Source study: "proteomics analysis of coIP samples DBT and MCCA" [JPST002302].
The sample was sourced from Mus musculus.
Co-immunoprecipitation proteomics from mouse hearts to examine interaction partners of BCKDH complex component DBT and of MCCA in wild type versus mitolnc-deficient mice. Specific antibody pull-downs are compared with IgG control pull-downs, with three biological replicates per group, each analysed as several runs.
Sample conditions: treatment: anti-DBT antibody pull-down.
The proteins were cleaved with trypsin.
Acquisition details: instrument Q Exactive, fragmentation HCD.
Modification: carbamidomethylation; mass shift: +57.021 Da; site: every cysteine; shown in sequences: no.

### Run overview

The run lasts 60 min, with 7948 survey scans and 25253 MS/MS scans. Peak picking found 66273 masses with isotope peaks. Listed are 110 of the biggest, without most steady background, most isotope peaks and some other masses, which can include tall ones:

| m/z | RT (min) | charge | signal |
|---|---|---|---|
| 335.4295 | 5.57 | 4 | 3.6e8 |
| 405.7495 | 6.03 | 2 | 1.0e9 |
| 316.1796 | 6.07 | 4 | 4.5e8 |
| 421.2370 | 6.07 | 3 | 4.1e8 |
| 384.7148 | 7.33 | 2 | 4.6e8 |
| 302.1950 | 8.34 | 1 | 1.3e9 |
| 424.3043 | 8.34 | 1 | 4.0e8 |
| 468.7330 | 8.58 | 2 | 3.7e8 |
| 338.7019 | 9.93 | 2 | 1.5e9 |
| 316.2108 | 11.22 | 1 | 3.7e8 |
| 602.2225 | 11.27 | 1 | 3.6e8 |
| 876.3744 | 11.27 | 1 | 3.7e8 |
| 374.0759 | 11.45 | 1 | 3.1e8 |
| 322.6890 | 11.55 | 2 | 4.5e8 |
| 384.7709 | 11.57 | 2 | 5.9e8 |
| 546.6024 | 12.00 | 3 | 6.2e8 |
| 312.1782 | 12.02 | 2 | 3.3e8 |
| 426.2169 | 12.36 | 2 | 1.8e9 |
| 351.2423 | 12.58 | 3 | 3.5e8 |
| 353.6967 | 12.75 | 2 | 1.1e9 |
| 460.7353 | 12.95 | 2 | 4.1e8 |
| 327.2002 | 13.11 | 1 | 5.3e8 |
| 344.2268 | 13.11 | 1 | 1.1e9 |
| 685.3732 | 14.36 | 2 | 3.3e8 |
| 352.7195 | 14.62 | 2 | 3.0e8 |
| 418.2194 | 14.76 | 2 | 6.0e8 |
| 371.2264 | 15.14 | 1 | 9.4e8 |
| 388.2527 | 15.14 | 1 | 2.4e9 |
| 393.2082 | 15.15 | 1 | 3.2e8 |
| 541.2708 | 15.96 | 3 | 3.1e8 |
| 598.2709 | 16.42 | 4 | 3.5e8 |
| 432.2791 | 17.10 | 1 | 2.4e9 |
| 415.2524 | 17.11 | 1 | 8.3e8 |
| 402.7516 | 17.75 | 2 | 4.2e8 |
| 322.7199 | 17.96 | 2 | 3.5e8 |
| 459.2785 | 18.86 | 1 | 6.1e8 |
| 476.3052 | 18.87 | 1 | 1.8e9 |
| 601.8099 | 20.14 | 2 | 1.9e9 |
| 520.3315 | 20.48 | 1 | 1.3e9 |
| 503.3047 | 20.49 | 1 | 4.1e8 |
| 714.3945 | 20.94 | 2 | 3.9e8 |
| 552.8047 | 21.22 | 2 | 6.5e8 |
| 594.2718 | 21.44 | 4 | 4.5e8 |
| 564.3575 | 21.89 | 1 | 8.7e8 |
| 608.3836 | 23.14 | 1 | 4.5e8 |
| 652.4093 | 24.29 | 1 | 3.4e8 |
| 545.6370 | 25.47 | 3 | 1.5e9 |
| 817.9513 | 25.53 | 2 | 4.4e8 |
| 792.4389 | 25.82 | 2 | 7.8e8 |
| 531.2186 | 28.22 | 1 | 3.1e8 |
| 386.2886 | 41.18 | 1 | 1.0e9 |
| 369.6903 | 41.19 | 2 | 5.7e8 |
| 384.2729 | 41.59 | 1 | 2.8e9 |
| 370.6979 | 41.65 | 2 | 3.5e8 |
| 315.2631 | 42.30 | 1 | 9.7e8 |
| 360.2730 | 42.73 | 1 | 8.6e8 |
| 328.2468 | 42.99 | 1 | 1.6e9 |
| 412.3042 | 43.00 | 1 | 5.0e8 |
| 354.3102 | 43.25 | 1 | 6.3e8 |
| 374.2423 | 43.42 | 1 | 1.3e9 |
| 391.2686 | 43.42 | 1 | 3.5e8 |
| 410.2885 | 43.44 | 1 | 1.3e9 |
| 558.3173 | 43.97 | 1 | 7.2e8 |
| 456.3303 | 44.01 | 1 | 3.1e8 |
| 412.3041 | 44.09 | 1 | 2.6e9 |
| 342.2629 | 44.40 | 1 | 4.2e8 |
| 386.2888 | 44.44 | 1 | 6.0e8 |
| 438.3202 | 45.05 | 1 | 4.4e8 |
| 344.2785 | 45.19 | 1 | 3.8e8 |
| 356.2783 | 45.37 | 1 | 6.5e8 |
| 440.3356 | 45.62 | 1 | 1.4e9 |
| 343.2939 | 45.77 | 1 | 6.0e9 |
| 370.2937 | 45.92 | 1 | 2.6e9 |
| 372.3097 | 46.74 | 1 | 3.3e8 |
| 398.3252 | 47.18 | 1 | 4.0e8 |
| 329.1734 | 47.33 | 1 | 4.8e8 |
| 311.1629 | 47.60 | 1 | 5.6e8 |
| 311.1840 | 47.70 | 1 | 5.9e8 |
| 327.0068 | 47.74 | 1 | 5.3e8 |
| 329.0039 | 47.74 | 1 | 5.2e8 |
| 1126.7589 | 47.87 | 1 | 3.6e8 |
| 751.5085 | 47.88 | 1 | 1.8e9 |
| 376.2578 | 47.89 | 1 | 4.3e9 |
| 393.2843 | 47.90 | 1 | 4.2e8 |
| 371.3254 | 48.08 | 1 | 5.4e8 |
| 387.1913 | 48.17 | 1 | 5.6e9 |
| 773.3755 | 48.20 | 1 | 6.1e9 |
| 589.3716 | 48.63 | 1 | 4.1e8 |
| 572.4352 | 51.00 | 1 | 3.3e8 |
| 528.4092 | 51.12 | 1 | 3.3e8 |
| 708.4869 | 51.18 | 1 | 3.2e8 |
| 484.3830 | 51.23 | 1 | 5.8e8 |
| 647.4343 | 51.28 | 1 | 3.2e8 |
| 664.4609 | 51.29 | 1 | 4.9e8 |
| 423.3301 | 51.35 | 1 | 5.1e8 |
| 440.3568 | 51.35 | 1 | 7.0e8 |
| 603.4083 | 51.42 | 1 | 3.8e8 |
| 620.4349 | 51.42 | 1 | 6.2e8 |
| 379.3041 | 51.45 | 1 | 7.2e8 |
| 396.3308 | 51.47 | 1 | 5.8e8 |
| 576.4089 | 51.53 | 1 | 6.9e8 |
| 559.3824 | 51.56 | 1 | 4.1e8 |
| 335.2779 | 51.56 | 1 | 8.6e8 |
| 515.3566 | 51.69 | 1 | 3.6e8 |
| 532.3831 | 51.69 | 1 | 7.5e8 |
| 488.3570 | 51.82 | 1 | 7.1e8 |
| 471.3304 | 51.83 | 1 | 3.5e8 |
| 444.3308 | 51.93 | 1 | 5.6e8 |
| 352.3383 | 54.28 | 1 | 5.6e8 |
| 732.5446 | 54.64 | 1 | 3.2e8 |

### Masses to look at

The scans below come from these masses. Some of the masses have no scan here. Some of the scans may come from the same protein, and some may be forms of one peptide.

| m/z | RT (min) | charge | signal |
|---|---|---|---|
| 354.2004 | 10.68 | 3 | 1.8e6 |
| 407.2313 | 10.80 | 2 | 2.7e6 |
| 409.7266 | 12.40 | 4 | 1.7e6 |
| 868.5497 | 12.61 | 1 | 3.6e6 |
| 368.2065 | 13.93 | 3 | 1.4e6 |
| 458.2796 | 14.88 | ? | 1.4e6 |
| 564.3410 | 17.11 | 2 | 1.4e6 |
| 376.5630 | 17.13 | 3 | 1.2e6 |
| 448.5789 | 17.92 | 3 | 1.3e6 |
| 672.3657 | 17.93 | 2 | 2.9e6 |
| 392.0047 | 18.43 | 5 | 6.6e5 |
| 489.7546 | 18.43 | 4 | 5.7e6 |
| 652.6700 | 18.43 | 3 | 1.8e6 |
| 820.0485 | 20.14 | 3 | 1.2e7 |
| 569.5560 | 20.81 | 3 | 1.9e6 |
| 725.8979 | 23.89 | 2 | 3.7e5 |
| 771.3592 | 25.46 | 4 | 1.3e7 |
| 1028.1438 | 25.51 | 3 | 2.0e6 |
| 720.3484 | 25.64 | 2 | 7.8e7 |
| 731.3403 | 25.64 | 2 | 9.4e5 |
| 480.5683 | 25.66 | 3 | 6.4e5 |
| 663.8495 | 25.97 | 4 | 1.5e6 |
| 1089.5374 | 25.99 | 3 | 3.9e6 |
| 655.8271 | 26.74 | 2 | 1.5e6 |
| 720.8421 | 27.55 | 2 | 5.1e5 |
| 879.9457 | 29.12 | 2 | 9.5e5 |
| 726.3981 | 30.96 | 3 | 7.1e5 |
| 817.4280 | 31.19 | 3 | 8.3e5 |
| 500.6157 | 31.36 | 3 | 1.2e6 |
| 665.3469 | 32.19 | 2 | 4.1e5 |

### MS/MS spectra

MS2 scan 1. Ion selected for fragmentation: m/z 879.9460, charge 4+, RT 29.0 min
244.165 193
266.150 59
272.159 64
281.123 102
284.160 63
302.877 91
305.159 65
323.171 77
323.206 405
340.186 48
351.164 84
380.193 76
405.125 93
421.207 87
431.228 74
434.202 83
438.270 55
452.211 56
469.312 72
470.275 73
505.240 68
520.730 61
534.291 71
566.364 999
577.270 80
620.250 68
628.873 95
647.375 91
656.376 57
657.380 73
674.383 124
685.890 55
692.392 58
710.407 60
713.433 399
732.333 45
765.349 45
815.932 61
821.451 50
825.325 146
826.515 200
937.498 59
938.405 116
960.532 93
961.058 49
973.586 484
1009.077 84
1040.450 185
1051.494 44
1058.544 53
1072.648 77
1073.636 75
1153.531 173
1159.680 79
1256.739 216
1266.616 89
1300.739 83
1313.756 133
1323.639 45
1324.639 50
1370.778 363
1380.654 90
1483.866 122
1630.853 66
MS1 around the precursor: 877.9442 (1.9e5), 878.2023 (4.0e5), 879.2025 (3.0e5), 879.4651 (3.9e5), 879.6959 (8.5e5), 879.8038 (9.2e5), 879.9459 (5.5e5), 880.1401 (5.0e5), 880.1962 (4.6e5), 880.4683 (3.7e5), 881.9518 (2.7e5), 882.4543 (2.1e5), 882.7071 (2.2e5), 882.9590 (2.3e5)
Interpretation: KIVPRDCGCKPCICTVPEVSSVFIFPPKPK at M+1 (90%)
Protein: Igh protein (Igh, I6L985)
Interpreted peaks:
244.165: y2
323.206: PPK internal
421.207: SSVF internal
469.312: y4
470.275: FPPK internal
566.364: y5
713.433: y6
826.515: y7
973.586: y8
1072.648: y9
1159.680: y10

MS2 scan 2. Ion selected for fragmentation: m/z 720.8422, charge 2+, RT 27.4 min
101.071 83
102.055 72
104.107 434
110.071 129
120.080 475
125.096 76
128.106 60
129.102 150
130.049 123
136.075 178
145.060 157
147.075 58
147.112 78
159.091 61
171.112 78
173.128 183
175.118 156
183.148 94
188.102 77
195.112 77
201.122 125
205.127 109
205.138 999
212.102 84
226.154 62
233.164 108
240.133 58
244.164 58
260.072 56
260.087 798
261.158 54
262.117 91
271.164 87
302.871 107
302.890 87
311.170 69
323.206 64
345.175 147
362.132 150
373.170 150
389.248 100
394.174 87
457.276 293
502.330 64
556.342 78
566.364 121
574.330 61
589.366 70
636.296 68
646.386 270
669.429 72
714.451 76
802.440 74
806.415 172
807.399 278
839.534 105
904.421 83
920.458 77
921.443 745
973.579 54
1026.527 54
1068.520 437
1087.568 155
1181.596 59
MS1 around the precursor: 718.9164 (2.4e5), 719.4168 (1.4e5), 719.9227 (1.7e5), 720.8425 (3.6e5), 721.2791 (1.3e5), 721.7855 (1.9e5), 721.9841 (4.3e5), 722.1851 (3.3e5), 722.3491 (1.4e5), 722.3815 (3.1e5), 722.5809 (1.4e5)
Interpretation: SGDLFN(deam)CGSLTIR (99%)
Protein: 2-oxoisovalerate dehydrogenase subunit beta, mitochondrial (Bckdhb, Q6P3A8)
Interpreted peaks:
120.080: F immonium
145.060: b2
175.118: y1
260.087: b3
345.175: a4
373.170: b4
389.248: y3
502.330: y4
589.366: y5
646.386: y6
806.415: y7
904.421: y8-NH3
921.443: y8
1068.520: y9
1181.596: y10

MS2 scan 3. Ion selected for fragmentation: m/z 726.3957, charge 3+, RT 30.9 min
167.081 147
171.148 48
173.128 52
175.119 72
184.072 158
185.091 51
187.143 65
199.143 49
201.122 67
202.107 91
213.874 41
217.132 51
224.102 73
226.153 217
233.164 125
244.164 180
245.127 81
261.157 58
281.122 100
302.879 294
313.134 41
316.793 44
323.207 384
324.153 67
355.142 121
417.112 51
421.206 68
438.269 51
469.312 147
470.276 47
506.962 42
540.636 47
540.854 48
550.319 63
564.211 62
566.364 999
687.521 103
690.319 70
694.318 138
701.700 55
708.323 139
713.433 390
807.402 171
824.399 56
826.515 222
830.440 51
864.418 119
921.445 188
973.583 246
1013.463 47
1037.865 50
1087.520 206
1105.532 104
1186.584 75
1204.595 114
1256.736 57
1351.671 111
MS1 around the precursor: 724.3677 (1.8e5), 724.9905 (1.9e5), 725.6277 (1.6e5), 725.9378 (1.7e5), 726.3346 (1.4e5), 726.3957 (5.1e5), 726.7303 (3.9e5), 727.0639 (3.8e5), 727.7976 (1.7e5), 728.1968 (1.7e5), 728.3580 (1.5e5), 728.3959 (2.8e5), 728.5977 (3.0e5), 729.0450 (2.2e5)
Interpretation: (+26)-CPAPELLGGPSVFLFPPKPK (85%)
Protein: IgG3 (IGHG3, A0A4E9FT70)
Interpreted peaks:
167.081: PS-H2O internal
185.091: PS internal
217.132: FP-CO internal
226.153: y2-H2O
233.164: FL-CO internal
244.164: y2
245.127: FP internal
261.157: FL internal
323.207: PPK internal
355.142: b3
469.312: y4
470.276: FPPK internal
566.364: y5
694.318: b6
713.433: y6
807.402: b7
826.515: y7
864.418: b8
921.445: b9
973.583: y8
1087.520: b11-H2O
1105.532: b11
1186.584: b12-H2O
1204.595: b12
1256.736: y11
1351.671: b13

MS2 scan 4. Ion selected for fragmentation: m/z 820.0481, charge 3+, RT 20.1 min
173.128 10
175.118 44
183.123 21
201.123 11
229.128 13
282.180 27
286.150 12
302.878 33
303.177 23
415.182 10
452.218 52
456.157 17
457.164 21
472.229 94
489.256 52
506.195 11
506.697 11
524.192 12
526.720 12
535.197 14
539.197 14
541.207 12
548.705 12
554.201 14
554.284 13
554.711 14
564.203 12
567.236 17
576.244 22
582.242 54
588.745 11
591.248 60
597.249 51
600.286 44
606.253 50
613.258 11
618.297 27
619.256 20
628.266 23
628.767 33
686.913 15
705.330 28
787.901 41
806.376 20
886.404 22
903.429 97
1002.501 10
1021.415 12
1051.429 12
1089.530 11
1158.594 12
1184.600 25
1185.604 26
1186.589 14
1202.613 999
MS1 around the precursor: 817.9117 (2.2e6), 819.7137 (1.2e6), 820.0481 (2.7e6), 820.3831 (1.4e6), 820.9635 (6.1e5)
Interpretation: DQAEVCQQQQAAPVDEAGREAR at M+2 (60%)
Protein: Spectrin alpha chain, erythrocytic 1 (Spta1, P08032), if the peptide is right
Interpreted peaks:
175.118: y1
229.128: y2-NH3
286.150: y5-NH3^2+
452.218: y8^2+
886.404: y8-NH3
903.429: y8
1002.501: y9

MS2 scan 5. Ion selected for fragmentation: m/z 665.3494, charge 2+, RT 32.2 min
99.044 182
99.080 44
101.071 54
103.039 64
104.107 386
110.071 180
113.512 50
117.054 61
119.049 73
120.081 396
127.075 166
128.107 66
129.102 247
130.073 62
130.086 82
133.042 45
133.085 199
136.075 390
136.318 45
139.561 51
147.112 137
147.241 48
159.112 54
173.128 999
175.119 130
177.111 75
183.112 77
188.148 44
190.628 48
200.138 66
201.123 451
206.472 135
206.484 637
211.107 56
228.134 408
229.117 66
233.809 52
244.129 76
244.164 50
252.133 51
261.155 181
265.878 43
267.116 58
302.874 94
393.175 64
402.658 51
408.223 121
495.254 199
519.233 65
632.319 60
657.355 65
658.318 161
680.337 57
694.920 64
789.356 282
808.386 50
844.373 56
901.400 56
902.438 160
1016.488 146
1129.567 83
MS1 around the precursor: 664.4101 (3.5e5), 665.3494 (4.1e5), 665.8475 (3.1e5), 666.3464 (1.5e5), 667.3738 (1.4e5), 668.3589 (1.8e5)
Interpretation: SIINIMYSFNK (90%)
Protein: Mitochondrial outer membrane protein SLC25A46 (Slc25a46, Q9CQS4)
Interpreted peaks:
120.081: F immonium
129.102: y1-H2O
130.086: y1-NH3
136.075: Y immonium
147.112: y1
173.128: a2
183.112: b2-H2O
200.138: IN-CO internal
201.123: b2
228.134: IN internal
244.129: y2-NH3
261.155: y2
408.223: y3
495.254: y4
658.318: y5
789.356: y6
902.438: y7
1016.488: y8
1129.567: y9

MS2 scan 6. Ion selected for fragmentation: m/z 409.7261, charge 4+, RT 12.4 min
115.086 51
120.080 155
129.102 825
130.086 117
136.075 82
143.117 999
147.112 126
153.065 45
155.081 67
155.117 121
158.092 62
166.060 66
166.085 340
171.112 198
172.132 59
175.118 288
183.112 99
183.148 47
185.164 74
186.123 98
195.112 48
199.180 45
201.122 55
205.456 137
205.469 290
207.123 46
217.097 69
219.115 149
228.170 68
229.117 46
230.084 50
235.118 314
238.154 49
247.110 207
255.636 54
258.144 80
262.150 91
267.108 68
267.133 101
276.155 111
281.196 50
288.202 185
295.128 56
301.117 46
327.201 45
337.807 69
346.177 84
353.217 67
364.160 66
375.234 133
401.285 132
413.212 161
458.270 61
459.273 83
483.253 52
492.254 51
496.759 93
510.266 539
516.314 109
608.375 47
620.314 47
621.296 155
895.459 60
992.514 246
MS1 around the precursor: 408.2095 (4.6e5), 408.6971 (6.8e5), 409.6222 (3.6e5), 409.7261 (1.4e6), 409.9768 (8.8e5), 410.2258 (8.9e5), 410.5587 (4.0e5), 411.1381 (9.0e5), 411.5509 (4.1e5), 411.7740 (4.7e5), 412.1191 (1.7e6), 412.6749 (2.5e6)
Interpretation: GLVM(ox)VKPGSIQPHQ(deam)K (98%)
Protein: Elongation factor Tu, mitochondrial (Tufm, Q8BFR5)
Interpreted peaks:
129.102: y1-H2O
130.086: y1-NH3
143.117: a2
147.112: y1
171.112: b2
255.636: y4^2+
258.144: y2-H2O
276.155: y2
346.177: VM(ox)V internal
353.217: b4-CH4SO
364.160: PHQ(deam) internal
413.212: y3
483.253: PGSIQ internal
492.254: y4-H2O
496.759: y9^2+
510.266: y4
621.296: y5-NH3
895.459: y8
992.514: y9

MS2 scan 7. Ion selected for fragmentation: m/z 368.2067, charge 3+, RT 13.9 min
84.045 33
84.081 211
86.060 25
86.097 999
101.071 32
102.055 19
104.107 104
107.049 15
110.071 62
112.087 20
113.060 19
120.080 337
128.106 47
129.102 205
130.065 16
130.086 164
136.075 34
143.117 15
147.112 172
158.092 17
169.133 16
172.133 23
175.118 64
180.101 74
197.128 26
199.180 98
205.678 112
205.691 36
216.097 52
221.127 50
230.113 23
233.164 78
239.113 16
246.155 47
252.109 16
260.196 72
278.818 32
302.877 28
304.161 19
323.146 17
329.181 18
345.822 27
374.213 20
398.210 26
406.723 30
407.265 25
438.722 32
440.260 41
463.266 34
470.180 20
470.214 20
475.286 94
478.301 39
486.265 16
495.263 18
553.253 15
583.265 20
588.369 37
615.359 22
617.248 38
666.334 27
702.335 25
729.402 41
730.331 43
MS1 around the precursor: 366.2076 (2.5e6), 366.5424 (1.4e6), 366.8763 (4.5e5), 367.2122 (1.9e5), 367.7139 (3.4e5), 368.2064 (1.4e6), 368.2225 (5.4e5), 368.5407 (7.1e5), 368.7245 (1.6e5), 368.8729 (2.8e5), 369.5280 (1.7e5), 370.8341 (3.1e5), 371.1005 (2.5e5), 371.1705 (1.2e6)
Interpretation: LLM(ox)NHAFIK (99%)
Protein: Dual specificity mitogen-activated protein kinase kinase 2 (Map2k2, Q63932)
Interpreted peaks:
84.081: K-NH3 immonium
86.097: L/I immonium
110.071: H immonium
120.080: F immonium
129.102: y1-H2O
130.086: y1-NH3
147.112: y1
199.180: a2
252.109: NH internal
260.196: y2
323.146: NHA internal
374.213: b3
406.723: y7-CH4SO^2+
407.265: y3
438.722: y7^2+
463.266: y8-CH4SO^2+
470.180: M(ox)NHA internal
470.214: NHAF internal
478.301: y4
495.263: y8^2+
615.359: y5
729.402: y6

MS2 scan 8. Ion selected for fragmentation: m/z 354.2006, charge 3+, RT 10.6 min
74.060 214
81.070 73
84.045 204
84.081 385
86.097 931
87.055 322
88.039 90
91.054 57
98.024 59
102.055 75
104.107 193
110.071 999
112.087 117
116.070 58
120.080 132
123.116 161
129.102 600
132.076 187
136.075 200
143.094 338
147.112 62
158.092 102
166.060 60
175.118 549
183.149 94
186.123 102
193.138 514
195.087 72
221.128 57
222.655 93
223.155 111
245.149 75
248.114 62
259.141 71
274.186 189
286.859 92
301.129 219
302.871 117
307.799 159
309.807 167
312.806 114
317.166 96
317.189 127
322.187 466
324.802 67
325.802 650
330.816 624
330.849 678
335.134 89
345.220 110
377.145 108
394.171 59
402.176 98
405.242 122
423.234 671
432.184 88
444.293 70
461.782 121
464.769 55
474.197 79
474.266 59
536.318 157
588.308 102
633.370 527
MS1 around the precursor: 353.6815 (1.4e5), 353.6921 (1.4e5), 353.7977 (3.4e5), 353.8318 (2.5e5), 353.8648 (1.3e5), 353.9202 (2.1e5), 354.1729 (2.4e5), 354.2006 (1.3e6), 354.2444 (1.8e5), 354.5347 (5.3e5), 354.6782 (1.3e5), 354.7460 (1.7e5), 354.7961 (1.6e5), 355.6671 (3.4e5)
Interpretation: NQGKPLTFR (99%)
Protein: Methylmalonic aciduria type A homolog, mitochondrial (Mmaa, Q8C7H1)
Interpreted peaks:
74.060: T immonium
84.045: Q-NH3 immonium
84.081: K-NH3 immonium
86.097: L/I immonium
87.055: a1
112.087: R-NH3 immonium
120.080: F immonium
158.092: y1-NH3
175.118: y1
317.189: y5^2+
322.187: y2
423.234: y3
464.769: y8-H2O^2+
536.318: y4
633.370: y5

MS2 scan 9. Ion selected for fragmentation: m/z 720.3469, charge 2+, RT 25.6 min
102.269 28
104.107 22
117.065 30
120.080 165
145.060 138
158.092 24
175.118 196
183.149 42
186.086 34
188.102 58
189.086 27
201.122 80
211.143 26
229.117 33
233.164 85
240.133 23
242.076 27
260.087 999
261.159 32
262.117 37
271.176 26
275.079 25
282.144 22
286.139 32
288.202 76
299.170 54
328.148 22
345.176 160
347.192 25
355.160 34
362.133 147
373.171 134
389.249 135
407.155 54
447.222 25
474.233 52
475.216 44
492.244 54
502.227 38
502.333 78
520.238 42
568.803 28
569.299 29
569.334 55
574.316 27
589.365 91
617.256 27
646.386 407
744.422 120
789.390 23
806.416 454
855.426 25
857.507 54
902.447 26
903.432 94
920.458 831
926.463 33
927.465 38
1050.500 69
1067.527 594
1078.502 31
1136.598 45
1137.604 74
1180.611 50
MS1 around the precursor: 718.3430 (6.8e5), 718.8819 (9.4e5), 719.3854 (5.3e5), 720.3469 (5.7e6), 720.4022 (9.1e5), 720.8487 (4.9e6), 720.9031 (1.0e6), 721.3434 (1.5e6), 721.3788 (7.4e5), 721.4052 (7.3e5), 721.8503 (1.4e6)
Against scan 2, this peptide measures about 0.99 Da lighter. Recurring here: scan 2's b3, b4, y1, y3, y4, y5, y6 and y7. Moved by the same mass: scan 2's y8 to 920.458, y9 to 1067.527, y10 to 1180.611.
Interpretation: SGDLFNCGSLTIR (99%)
Protein: 2-oxoisovalerate dehydrogenase subunit beta, mitochondrial (Bckdhb, Q6P3A8)
Interpreted peaks:
117.065: a2
120.080: F immonium
145.060: b2
158.092: y1-NH3
175.118: y1
201.122: SL internal
229.117: DL internal
233.164: LF-CO internal
242.076: b3-H2O
260.087: b3
261.159: LF internal
262.117: FN internal
271.176: y2-NH3
275.079: NC internal
286.139: GDL internal
288.202: y2
345.176: a4
355.160: b4-H2O
373.171: b4
389.249: y3
492.244: a5
502.227: b5-H2O
502.333: y4
520.238: b5
589.365: y5
617.256: b6-NH3
646.386: y6
789.390: y7-NH3
806.416: y7
902.447: y8-H2O
903.432: y8-NH3
920.458: y8
1050.500: y9-NH3
1067.527: y9
1180.611: y10

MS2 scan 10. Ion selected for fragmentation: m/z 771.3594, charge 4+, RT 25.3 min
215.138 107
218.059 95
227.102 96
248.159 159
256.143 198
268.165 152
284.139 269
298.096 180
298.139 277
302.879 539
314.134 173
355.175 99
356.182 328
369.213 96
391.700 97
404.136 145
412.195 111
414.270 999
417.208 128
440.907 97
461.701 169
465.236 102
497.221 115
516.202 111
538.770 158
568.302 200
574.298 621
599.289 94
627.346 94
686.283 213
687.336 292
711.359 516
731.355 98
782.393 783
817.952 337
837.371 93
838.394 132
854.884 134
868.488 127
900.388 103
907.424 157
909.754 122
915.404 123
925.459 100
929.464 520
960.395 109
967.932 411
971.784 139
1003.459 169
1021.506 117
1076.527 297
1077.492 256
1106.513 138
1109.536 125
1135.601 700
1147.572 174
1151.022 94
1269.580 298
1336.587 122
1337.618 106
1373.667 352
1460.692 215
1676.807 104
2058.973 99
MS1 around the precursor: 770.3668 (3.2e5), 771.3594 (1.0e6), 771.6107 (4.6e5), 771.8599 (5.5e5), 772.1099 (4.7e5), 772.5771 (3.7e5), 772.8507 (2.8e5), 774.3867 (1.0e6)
Interpretation: APWGCVGHGALYHSQSPEAFFAHCPGIK at M+1 (90%)
Protein: 2-oxoisovalerate dehydrogenase subunit beta, mitochondrial (Bckdhb, Q6P3A8)
Interpreted peaks:
218.059: GC internal
227.102: PE internal
256.143: PW-CO internal
268.165: PGI internal
284.139: PW internal
298.096: HC internal
298.139: PEA internal
314.134: SPE internal
355.175: b3
356.182: y6^2+
391.700: y7^2+
404.136: WGC internal
412.195: b4
414.270: y4
461.701: b9^2+
465.236: y8^2+
497.221: b10^2+
516.202: FAHC internal
538.770: y9^2+
574.298: y5
687.336: y12^2+
711.359: y6
782.393: y7
838.394: y15^2+
854.884: b16^2+
909.754: y25^3+
929.464: y8
967.932: b18^2+
971.784: y26^3+
1003.459: b19^2+
1076.527: y9
1106.513: b11
1147.572: y10
1269.580: b12
1373.667: y12
1460.692: y13

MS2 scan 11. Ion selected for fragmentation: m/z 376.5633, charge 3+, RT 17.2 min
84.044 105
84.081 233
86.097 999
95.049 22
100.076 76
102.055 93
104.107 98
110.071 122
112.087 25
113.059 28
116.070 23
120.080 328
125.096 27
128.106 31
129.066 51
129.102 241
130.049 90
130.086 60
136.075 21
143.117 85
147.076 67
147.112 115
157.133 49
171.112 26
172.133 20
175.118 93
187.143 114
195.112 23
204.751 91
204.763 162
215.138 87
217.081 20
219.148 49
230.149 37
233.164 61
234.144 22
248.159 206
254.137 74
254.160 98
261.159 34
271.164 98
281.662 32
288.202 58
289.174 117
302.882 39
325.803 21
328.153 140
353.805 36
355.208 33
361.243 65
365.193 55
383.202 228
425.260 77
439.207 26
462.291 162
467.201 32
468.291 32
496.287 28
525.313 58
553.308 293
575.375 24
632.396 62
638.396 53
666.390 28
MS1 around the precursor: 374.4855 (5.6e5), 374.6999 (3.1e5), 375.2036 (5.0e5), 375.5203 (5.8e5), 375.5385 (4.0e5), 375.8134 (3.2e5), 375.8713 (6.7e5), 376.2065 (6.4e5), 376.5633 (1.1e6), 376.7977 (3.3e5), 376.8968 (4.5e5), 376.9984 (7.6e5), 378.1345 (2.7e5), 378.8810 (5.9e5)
Interpretation: RPELGITLTK (99%)
Protein: Glycogenin-1 (Gyg1, Q9R062)
Interpreted peaks:
84.044: E-H2O immonium
84.081: K-NH3 immonium
86.097: L/I immonium
102.055: E immonium
112.087: R-NH3 immonium
116.070: y2-NH3^2+
129.102: y1-H2O
130.086: y1-NH3
143.117: LG-CO internal
147.112: y1
171.112: LG internal
187.143: IT-CO internal
215.138: IT internal
230.149: y2-H2O
248.159: y2
254.160: b2
355.208: a3
361.243: y3
365.193: b3-H2O
383.202: b3
462.291: y4
468.291: a4
496.287: b4
525.313: a5
553.308: b5
575.375: y5
632.396: y6
638.396: a6
666.390: b6

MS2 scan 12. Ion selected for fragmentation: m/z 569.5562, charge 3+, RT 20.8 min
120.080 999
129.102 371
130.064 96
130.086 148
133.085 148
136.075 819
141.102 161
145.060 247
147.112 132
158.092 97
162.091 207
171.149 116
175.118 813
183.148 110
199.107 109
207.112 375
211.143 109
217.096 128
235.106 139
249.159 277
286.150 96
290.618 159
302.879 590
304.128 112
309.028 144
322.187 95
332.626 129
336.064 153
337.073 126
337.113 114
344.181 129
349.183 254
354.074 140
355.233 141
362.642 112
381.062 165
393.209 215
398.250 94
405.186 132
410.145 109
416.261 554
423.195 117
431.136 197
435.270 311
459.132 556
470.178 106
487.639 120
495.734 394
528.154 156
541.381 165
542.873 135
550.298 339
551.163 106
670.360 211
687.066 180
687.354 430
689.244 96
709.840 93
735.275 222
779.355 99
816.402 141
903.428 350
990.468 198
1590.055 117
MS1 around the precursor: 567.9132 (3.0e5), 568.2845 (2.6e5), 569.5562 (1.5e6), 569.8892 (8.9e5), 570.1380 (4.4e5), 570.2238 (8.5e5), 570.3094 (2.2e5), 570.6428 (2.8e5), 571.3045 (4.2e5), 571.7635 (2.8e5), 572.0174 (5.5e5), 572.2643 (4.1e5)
Interpretation: unidentified

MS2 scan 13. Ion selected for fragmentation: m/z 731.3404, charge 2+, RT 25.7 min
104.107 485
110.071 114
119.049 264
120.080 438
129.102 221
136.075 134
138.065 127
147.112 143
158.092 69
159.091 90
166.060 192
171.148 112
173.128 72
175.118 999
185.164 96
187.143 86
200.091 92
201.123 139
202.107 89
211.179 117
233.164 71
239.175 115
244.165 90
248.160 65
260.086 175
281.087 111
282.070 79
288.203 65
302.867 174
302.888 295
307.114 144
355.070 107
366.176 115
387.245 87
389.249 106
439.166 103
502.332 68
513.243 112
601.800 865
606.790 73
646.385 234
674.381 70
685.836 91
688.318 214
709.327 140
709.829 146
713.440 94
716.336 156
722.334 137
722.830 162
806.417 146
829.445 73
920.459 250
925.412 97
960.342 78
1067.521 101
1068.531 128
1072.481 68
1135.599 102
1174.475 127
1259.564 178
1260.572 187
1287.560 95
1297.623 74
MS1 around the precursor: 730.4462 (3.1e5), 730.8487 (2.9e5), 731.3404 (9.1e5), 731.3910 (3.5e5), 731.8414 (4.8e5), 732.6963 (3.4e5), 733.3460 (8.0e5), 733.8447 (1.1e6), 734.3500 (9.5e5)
Compared with scan 9, this peptide measures about 21.99 Da heavier. Recurring here: scan 9's y1, y2, y3, y4, y6, y7, y8 and y9. Moved by the same mass: that scan's b3 to 282.070.
Interpretation: SGDLFNCGSLTIR with a sodium ion in place of a proton (+21.982 Da); the site is not settled (90%)
Protein: 2-oxoisovalerate dehydrogenase subunit beta, mitochondrial (Bckdhb, Q6P3A8)
Interpreted peaks:
120.080: F immonium
158.092: y1-NH3
175.118: y1
282.070: b3
288.203: y2
389.249: y3
502.332: y4
646.385: y6
722.334: parent-H2O^2+
722.830: parent-NH3^2+
806.417: y7
920.459: y8
960.342: b9
1067.521: y9
1068.531: y9 isotope
1174.475: b11
1259.564: a12
1260.572: a12 isotope
1287.560: b12

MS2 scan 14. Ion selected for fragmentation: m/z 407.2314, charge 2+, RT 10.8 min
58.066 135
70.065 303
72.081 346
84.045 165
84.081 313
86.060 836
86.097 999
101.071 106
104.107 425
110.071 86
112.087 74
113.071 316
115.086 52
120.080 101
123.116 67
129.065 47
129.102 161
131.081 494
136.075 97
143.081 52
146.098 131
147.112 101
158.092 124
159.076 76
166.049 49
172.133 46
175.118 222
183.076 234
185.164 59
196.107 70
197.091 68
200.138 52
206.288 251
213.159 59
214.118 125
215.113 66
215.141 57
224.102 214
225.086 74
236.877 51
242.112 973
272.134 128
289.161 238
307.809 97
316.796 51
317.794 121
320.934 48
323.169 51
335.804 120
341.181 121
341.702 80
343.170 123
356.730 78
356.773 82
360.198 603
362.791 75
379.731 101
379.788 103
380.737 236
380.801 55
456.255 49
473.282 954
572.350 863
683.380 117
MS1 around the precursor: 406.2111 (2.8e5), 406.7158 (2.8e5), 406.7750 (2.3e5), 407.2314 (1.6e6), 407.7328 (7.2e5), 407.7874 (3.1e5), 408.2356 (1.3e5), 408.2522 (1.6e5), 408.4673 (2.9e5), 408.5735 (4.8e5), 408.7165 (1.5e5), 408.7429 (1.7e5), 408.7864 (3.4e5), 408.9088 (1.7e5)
Interpretation: (ac)-AQVLAGGR (85%)
Protein: Succinate--CoA ligase [ADP-forming] subunit beta, mitochondrial (Sucla2, Q9Z2I9)
Interpreted peaks:
72.081: V immonium
84.045: Q-NH3 immonium
86.060: a1
86.097: L/I immonium
101.071: Q immonium
112.087: R-NH3 immonium
129.065: AG internal
158.092: y1-NH3
175.118: y1
185.164: VL-CO internal
213.159: VL internal
214.118: a2
215.113: y2-NH3
224.102: b2-H2O
225.086: b2-NH3
242.112: b2
272.134: y3-NH3
289.161: y3
323.169: b3-H2O
341.181: b3
343.170: y4-NH3
360.198: y4
456.255: y5-NH3
473.282: y5
572.350: y6
683.380: y7-NH3

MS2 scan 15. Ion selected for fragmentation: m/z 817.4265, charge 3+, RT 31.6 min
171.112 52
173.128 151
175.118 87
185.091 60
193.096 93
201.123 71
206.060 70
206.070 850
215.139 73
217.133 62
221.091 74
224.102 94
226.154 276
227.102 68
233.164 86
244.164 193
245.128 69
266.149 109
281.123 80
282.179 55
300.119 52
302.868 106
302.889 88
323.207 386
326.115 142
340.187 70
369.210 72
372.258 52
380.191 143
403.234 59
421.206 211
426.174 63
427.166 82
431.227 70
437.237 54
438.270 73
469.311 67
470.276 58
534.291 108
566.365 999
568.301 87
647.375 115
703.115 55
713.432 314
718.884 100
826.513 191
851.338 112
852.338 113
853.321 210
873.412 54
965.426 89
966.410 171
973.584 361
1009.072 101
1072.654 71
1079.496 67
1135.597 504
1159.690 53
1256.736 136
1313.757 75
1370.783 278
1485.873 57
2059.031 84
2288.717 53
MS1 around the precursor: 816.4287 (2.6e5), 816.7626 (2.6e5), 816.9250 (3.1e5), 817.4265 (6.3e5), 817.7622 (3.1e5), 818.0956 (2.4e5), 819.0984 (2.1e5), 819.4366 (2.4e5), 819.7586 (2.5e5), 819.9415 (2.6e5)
Interpretation: PGSSCPPGNILGGPSVFIFPPKPK (90%)
Protein: Ig gamma-3 chain C region (P03987)
Interpreted peaks:
224.102: b3-H2O
226.154: y2-H2O
244.164: y2
323.207: PPK internal
372.258: y3
431.227: PSVF internal
469.311: y4
470.276: FPPK internal
566.365: y5
713.432: y6
826.513: y7
973.584: y8
1072.654: y9
1159.690: y10
1256.736: y11
1313.757: y12
1370.783: y13

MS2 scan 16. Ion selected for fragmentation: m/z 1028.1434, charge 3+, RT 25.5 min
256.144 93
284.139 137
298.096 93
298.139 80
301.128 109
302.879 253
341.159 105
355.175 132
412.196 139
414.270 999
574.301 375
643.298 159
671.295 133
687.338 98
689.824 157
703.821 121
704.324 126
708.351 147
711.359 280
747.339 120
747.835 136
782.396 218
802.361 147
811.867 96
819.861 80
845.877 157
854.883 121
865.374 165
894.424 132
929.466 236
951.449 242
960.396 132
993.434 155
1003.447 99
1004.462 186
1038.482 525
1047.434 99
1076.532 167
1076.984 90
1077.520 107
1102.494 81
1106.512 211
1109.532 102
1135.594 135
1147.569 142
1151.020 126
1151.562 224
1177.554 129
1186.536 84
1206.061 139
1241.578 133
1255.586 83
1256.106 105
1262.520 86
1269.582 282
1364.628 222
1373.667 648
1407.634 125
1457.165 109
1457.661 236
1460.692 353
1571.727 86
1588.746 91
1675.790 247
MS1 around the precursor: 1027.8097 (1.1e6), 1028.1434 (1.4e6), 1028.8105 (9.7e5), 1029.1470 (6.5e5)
Interpretation: APWGCVGHGALYHSQSPEAFFAHCPGIK at M+1 (99%)
Protein: 2-oxoisovalerate dehydrogenase subunit beta, mitochondrial (Bckdhb, Q6P3A8)
Interpreted peaks:
256.144: PW-CO internal
284.139: PW internal
298.096: HC internal
298.139: PEA internal
301.128: YH internal
341.159: PWG internal
355.175: b3
412.196: b4
414.270: y4
574.301: y5
643.298: a6
671.295: b6
687.338: y12^2+
703.821: b13^2+
704.324: b13^2+ isotope
711.359: y6
747.339: b14^2+
747.835: b14^2+ isotope
782.396: y7
802.361: b15-H2O^2+
845.877: b16-H2O^2+
854.883: b16^2+
865.374: b8
929.466: y8
993.434: b10
1003.447: b19^2+
1076.532: y9
1076.984: b20^2+
1106.512: b11
1147.569: y10
1177.554: y21^2+
1206.061: y22^2+
1241.578: a12
1255.586: y23^2+
1269.582: b12
1373.667: y12
1457.165: y26^2+
1457.661: y26^2+ isotope
1460.692: y13
1571.727: y14-NH3
1588.746: y14
1675.790: y15

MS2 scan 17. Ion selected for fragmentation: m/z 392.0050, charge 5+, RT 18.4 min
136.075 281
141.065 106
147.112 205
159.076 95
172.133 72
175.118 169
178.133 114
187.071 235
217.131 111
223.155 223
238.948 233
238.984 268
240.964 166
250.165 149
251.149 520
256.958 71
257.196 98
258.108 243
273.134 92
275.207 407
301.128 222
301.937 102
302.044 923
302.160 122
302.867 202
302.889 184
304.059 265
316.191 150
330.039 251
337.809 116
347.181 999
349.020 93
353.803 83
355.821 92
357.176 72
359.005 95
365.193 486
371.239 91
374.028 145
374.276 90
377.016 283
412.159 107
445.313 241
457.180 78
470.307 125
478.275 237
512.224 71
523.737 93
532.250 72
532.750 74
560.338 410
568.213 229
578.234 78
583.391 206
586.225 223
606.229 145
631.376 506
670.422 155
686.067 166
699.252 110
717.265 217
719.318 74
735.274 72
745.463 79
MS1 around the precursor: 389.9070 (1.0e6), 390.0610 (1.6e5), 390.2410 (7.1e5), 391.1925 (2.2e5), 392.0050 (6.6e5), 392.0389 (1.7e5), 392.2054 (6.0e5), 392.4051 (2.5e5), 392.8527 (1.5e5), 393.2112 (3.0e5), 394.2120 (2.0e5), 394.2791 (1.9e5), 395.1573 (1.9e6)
Interpretation: HLNLEYHSSMIADAVKK (99%)
Protein: Isocitrate dehydrogenase [NAD] subunit, mitochondrial (Idh3b, Q91VA7)
Interpreted peaks:
136.075: Y immonium
147.112: y1
223.155: a2
251.149: b2
257.196: y2-H2O
258.108: ADA internal
275.207: y2
316.191: y6^2+
347.181: b3-H2O
357.176: NLE internal
365.193: b3
374.276: y3
445.313: y4
478.275: b4
532.250: b9-H2O^2+
532.750: b9-H2O^2+ isotope
560.338: y5
631.376: y6

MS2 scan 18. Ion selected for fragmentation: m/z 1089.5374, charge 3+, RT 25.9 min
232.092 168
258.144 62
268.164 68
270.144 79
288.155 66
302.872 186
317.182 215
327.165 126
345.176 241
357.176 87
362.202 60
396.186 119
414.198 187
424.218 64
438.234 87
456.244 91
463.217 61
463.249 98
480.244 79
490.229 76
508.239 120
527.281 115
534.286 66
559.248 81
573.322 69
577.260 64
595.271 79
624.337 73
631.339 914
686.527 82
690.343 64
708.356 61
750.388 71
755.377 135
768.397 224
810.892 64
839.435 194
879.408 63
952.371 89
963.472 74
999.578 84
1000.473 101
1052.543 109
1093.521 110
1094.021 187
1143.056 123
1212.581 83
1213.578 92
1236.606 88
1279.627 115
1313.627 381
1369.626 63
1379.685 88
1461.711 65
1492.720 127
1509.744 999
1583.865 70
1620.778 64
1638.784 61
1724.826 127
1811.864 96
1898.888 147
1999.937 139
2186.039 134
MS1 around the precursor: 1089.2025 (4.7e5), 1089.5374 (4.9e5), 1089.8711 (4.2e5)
Interpretation: QVDVLTTEQLRQN(deam)TEIRNMQDVVEDYK at M+1 (20%); alternatively QVDVLTTEQLRQ(deam)NTEIRNMQDVVEDYK at M+1 (15%); alternatively QVDVLTTEQ(deam)LRQNTEIRNMQDVVEDYK at M+1 (10%); alternatively QVDVLTTEQLRQNTEIRNMQDVVEDYK at M+2 (10%)
Either deamidation, or the instrument picked a heavier isotope.
Protein: Keratin, type II cytoskeletal 1b (Krt77, Q6IFZ6) (or a close relative), a common contaminant, if the peptide is right
Interpreted peaks (first sequence):
327.165: y5^2+
424.218: b4-H2O
755.377: y12^2+
810.892: y13-H2O^2+
1492.720: y12-NH3
1509.744: y12
1620.778: y13-H2O
1638.784: y13

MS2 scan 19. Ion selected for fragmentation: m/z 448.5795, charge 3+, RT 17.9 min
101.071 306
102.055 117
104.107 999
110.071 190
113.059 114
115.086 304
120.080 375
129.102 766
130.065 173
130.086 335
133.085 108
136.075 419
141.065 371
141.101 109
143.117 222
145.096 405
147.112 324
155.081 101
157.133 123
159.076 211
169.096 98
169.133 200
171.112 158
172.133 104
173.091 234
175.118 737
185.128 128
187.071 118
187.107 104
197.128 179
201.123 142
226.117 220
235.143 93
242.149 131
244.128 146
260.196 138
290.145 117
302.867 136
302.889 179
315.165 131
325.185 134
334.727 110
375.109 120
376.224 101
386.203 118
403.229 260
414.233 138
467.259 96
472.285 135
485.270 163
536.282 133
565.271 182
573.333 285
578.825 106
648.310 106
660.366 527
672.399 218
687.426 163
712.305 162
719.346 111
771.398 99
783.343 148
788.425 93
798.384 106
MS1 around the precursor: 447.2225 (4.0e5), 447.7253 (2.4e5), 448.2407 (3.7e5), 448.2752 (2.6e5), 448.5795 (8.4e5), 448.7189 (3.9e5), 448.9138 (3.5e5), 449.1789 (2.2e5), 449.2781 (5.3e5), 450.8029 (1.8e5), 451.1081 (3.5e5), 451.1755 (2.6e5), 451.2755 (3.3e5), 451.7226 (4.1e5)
Interpretation: TAAAVAAQSGILDR (99%)
Protein: Sulfide:quinone oxidoreductase, mitochondrial (Sqor, Q9R112)
Interpreted peaks:
101.071: Q immonium
145.096: a2
155.081: b2-H2O
173.091: b2
175.118: y1
226.117: b3-H2O
242.149: AAV internal
244.128: b3
290.145: y2
315.165: b4
386.203: y3-NH3
403.229: y3
414.233: b5
467.259: b6-H2O
485.270: b6
573.333: y5
660.366: y6
771.398: b9
788.425: y7

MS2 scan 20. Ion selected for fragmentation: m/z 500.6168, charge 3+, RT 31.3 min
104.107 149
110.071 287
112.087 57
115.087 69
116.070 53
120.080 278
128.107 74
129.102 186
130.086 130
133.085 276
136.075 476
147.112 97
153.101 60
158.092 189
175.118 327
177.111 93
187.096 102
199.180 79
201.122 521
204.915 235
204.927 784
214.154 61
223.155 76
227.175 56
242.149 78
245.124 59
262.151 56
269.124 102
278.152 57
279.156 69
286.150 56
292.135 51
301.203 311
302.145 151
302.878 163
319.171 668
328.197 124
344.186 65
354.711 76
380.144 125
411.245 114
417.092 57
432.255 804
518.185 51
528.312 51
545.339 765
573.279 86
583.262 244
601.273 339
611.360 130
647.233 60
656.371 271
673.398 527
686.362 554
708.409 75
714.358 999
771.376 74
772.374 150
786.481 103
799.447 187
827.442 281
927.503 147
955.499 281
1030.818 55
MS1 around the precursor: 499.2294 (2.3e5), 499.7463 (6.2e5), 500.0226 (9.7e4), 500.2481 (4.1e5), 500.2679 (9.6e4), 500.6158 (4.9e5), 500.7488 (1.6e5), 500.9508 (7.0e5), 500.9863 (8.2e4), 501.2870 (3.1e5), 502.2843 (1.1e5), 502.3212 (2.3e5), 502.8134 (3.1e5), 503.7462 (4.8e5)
Interpretation: ERPMSLLQLLGSR (99%)
Protein: Solute carrier family 2, facilitated glucose transporter member 4 (Slc2a4, P14142)
Interpreted peaks:
112.087: R-NH3 immonium
158.092: y1-NH3
175.118: y1
199.180: LL-CO internal
201.122: SL internal
214.154: LQ-CO internal
227.175: LL internal
242.149: LQ internal
245.124: y2-NH3
262.151: y2
269.124: b2-NH3
286.150: b2
292.135: b5-H2O^2+
302.145: y3-NH3
319.171: y3
328.197: y6-H2O^2+
432.255: y4
528.312: y5-NH3
545.339: y5
573.279: a5
583.262: b5-H2O
601.273: b5
656.371: y6-NH3
673.398: y6
686.362: a6
714.358: b6
786.481: y7
799.447: a7
827.442: b7
927.503: a8
955.499: b8

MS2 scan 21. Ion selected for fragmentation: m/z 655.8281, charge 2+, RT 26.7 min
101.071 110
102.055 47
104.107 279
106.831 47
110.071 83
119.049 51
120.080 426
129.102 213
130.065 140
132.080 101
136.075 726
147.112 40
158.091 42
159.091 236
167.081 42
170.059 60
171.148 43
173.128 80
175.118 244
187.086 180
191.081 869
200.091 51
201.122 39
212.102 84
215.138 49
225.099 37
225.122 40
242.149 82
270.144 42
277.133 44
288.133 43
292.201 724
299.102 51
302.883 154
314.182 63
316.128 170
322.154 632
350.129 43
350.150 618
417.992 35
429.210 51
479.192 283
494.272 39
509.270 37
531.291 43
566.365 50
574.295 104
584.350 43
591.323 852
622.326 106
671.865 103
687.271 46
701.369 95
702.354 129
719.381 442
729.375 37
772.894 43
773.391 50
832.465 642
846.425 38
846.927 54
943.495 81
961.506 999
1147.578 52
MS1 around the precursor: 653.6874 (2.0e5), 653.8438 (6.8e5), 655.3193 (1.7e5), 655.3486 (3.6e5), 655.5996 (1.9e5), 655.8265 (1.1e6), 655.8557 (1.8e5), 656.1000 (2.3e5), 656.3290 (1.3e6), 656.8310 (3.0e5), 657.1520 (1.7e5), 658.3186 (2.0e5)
Interpretation: YWEIQPATFR (99%)
Protein: Asporin (Aspn, Q99MQ4)
Interpreted peaks:
101.071: Q immonium
102.055: E immonium
120.080: F immonium
136.075: Y immonium
158.091: y1-NH3
159.091: W immonium
175.118: y1
242.149: IQ internal
270.144: PAT internal
288.133: WE-CO internal
316.128: WE internal
322.154: a2
350.150: b2
429.210: WEI internal
479.192: b3
494.272: y4
574.295: y9^2+
591.323: y5
701.369: y6-H2O
702.354: y6-NH3
719.381: y6
832.465: y7
943.495: y8-H2O
961.506: y8
1147.578: y9

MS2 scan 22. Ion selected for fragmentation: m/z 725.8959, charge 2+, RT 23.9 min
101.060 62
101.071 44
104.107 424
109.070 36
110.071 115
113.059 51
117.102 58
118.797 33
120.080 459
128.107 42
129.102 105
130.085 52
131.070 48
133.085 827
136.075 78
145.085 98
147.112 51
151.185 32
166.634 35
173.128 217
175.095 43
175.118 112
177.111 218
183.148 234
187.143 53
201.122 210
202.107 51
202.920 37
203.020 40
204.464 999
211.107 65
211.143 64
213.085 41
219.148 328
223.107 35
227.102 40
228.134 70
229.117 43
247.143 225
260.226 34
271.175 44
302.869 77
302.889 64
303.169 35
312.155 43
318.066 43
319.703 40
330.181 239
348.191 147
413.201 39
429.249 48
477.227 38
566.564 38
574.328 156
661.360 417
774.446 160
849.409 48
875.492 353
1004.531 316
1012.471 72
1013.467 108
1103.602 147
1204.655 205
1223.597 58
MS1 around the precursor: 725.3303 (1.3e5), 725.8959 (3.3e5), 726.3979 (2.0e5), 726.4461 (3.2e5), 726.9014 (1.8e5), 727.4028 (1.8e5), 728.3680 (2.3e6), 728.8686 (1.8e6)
Interpretation: FVTVQ(deam)TISGTGALR (99%)
Protein: Aspartate aminotransferase, mitochondrial (Got2, P05202)
Interpreted peaks:
120.080: F immonium
175.118: y1
219.148: a2
247.143: b2
271.175: y2-NH3
330.181: b3-H2O
348.191: b3
429.249: b4-H2O
574.328: y6
661.360: y7
774.446: y8
875.492: y9
1004.531: y10
1103.602: y11
1204.655: y12

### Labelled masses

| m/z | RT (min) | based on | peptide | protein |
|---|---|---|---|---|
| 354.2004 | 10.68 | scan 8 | NQGKPLTFR | Mmaa |
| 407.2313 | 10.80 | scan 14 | (ac)-AQVLAGGR | Sucla2 |
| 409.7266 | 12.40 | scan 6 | GLVM(ox)VKPGSIQPHQ(deam)K | Tufm |
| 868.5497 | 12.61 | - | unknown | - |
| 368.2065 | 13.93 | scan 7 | LLM(ox)NHAFIK | Map2k2 |
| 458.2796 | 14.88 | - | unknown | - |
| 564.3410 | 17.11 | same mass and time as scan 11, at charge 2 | RPELGITLTK | Gyg1 |
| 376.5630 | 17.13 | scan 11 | RPELGITLTK | Gyg1 |
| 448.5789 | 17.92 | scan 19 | TAAAVAAQSGILDR | Sqor |
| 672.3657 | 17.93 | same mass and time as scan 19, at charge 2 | TAAAVAAQSGILDR | Sqor |
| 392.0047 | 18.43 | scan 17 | HLNLEYHSSMIADAVKK | Idh3b |
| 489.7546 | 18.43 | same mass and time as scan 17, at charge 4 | HLNLEYHSSMIADAVKK | Idh3b |
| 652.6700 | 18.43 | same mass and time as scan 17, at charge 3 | HLNLEYHSSMIADAVKK | Idh3b |
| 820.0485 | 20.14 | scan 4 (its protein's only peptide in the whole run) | DQAEVCQQQQAAPVDEAGREAR at M+2 (uncertain) | Spta1, if the peptide is right (rests on one peptide) |
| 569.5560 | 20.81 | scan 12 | unknown | - |
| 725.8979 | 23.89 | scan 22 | FVTVQ(deam)TISGTGALR | Got2 |
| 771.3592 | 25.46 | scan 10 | APWGCVGHGALYHSQSPEAFFAHCPGIK at M+1 | Bckdhb |
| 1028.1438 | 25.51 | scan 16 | APWGCVGHGALYHSQSPEAFFAHCPGIK at M+1 | Bckdhb |
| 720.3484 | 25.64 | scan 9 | SGDLFNCGSLTIR | Bckdhb |
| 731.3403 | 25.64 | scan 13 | SGDLFNCGSLTIR and a sodium ion in place of a proton (+21.982 Da), position not fixed by the fragments | Bckdhb |
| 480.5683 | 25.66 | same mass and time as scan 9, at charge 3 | SGDLFNCGSLTIR | Bckdhb |
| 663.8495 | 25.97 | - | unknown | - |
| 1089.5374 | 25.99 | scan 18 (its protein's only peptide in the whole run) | QVDVLTTEQLRQN(deam)TEIRNMQDVVEDYK at M+1 (only a guess) | Krt77 (or a close relative), a contaminant, if the peptide is right (rests on one peptide) |
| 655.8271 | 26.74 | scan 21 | YWEIQPATFR | Aspn |
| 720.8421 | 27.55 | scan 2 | SGDLFN(deam)CGSLTIR | Bckdhb |
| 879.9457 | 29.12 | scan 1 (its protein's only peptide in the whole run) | KIVPRDCGCKPCICTVPEVSSVFIFPPKPK at M+1 | Igh (rests on one peptide) |
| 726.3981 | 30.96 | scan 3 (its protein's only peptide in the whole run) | (+26)-CPAPELLGGPSVFLFPPKPK | IGHG3 (rests on one peptide) |
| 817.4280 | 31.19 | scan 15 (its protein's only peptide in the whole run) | PGSSCPPGNILGGPSVFIFPPKPK | Ig gamma-3 chain C region (P03987) (rests on one peptide) |
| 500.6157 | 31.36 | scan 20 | ERPMSLLQLLGSR | Slc2a4 |
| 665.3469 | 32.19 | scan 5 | SIINIMYSFNK | Slc25a46 |

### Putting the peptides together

- Scans 2, 9, 10, 13 and 16: 2 peptides of 2-oxoisovalerate dehydrogenase subunit beta, mitochondrial (Bckdhb, Q6P3A8). These scans cover residues 169-209 of its 390 residues.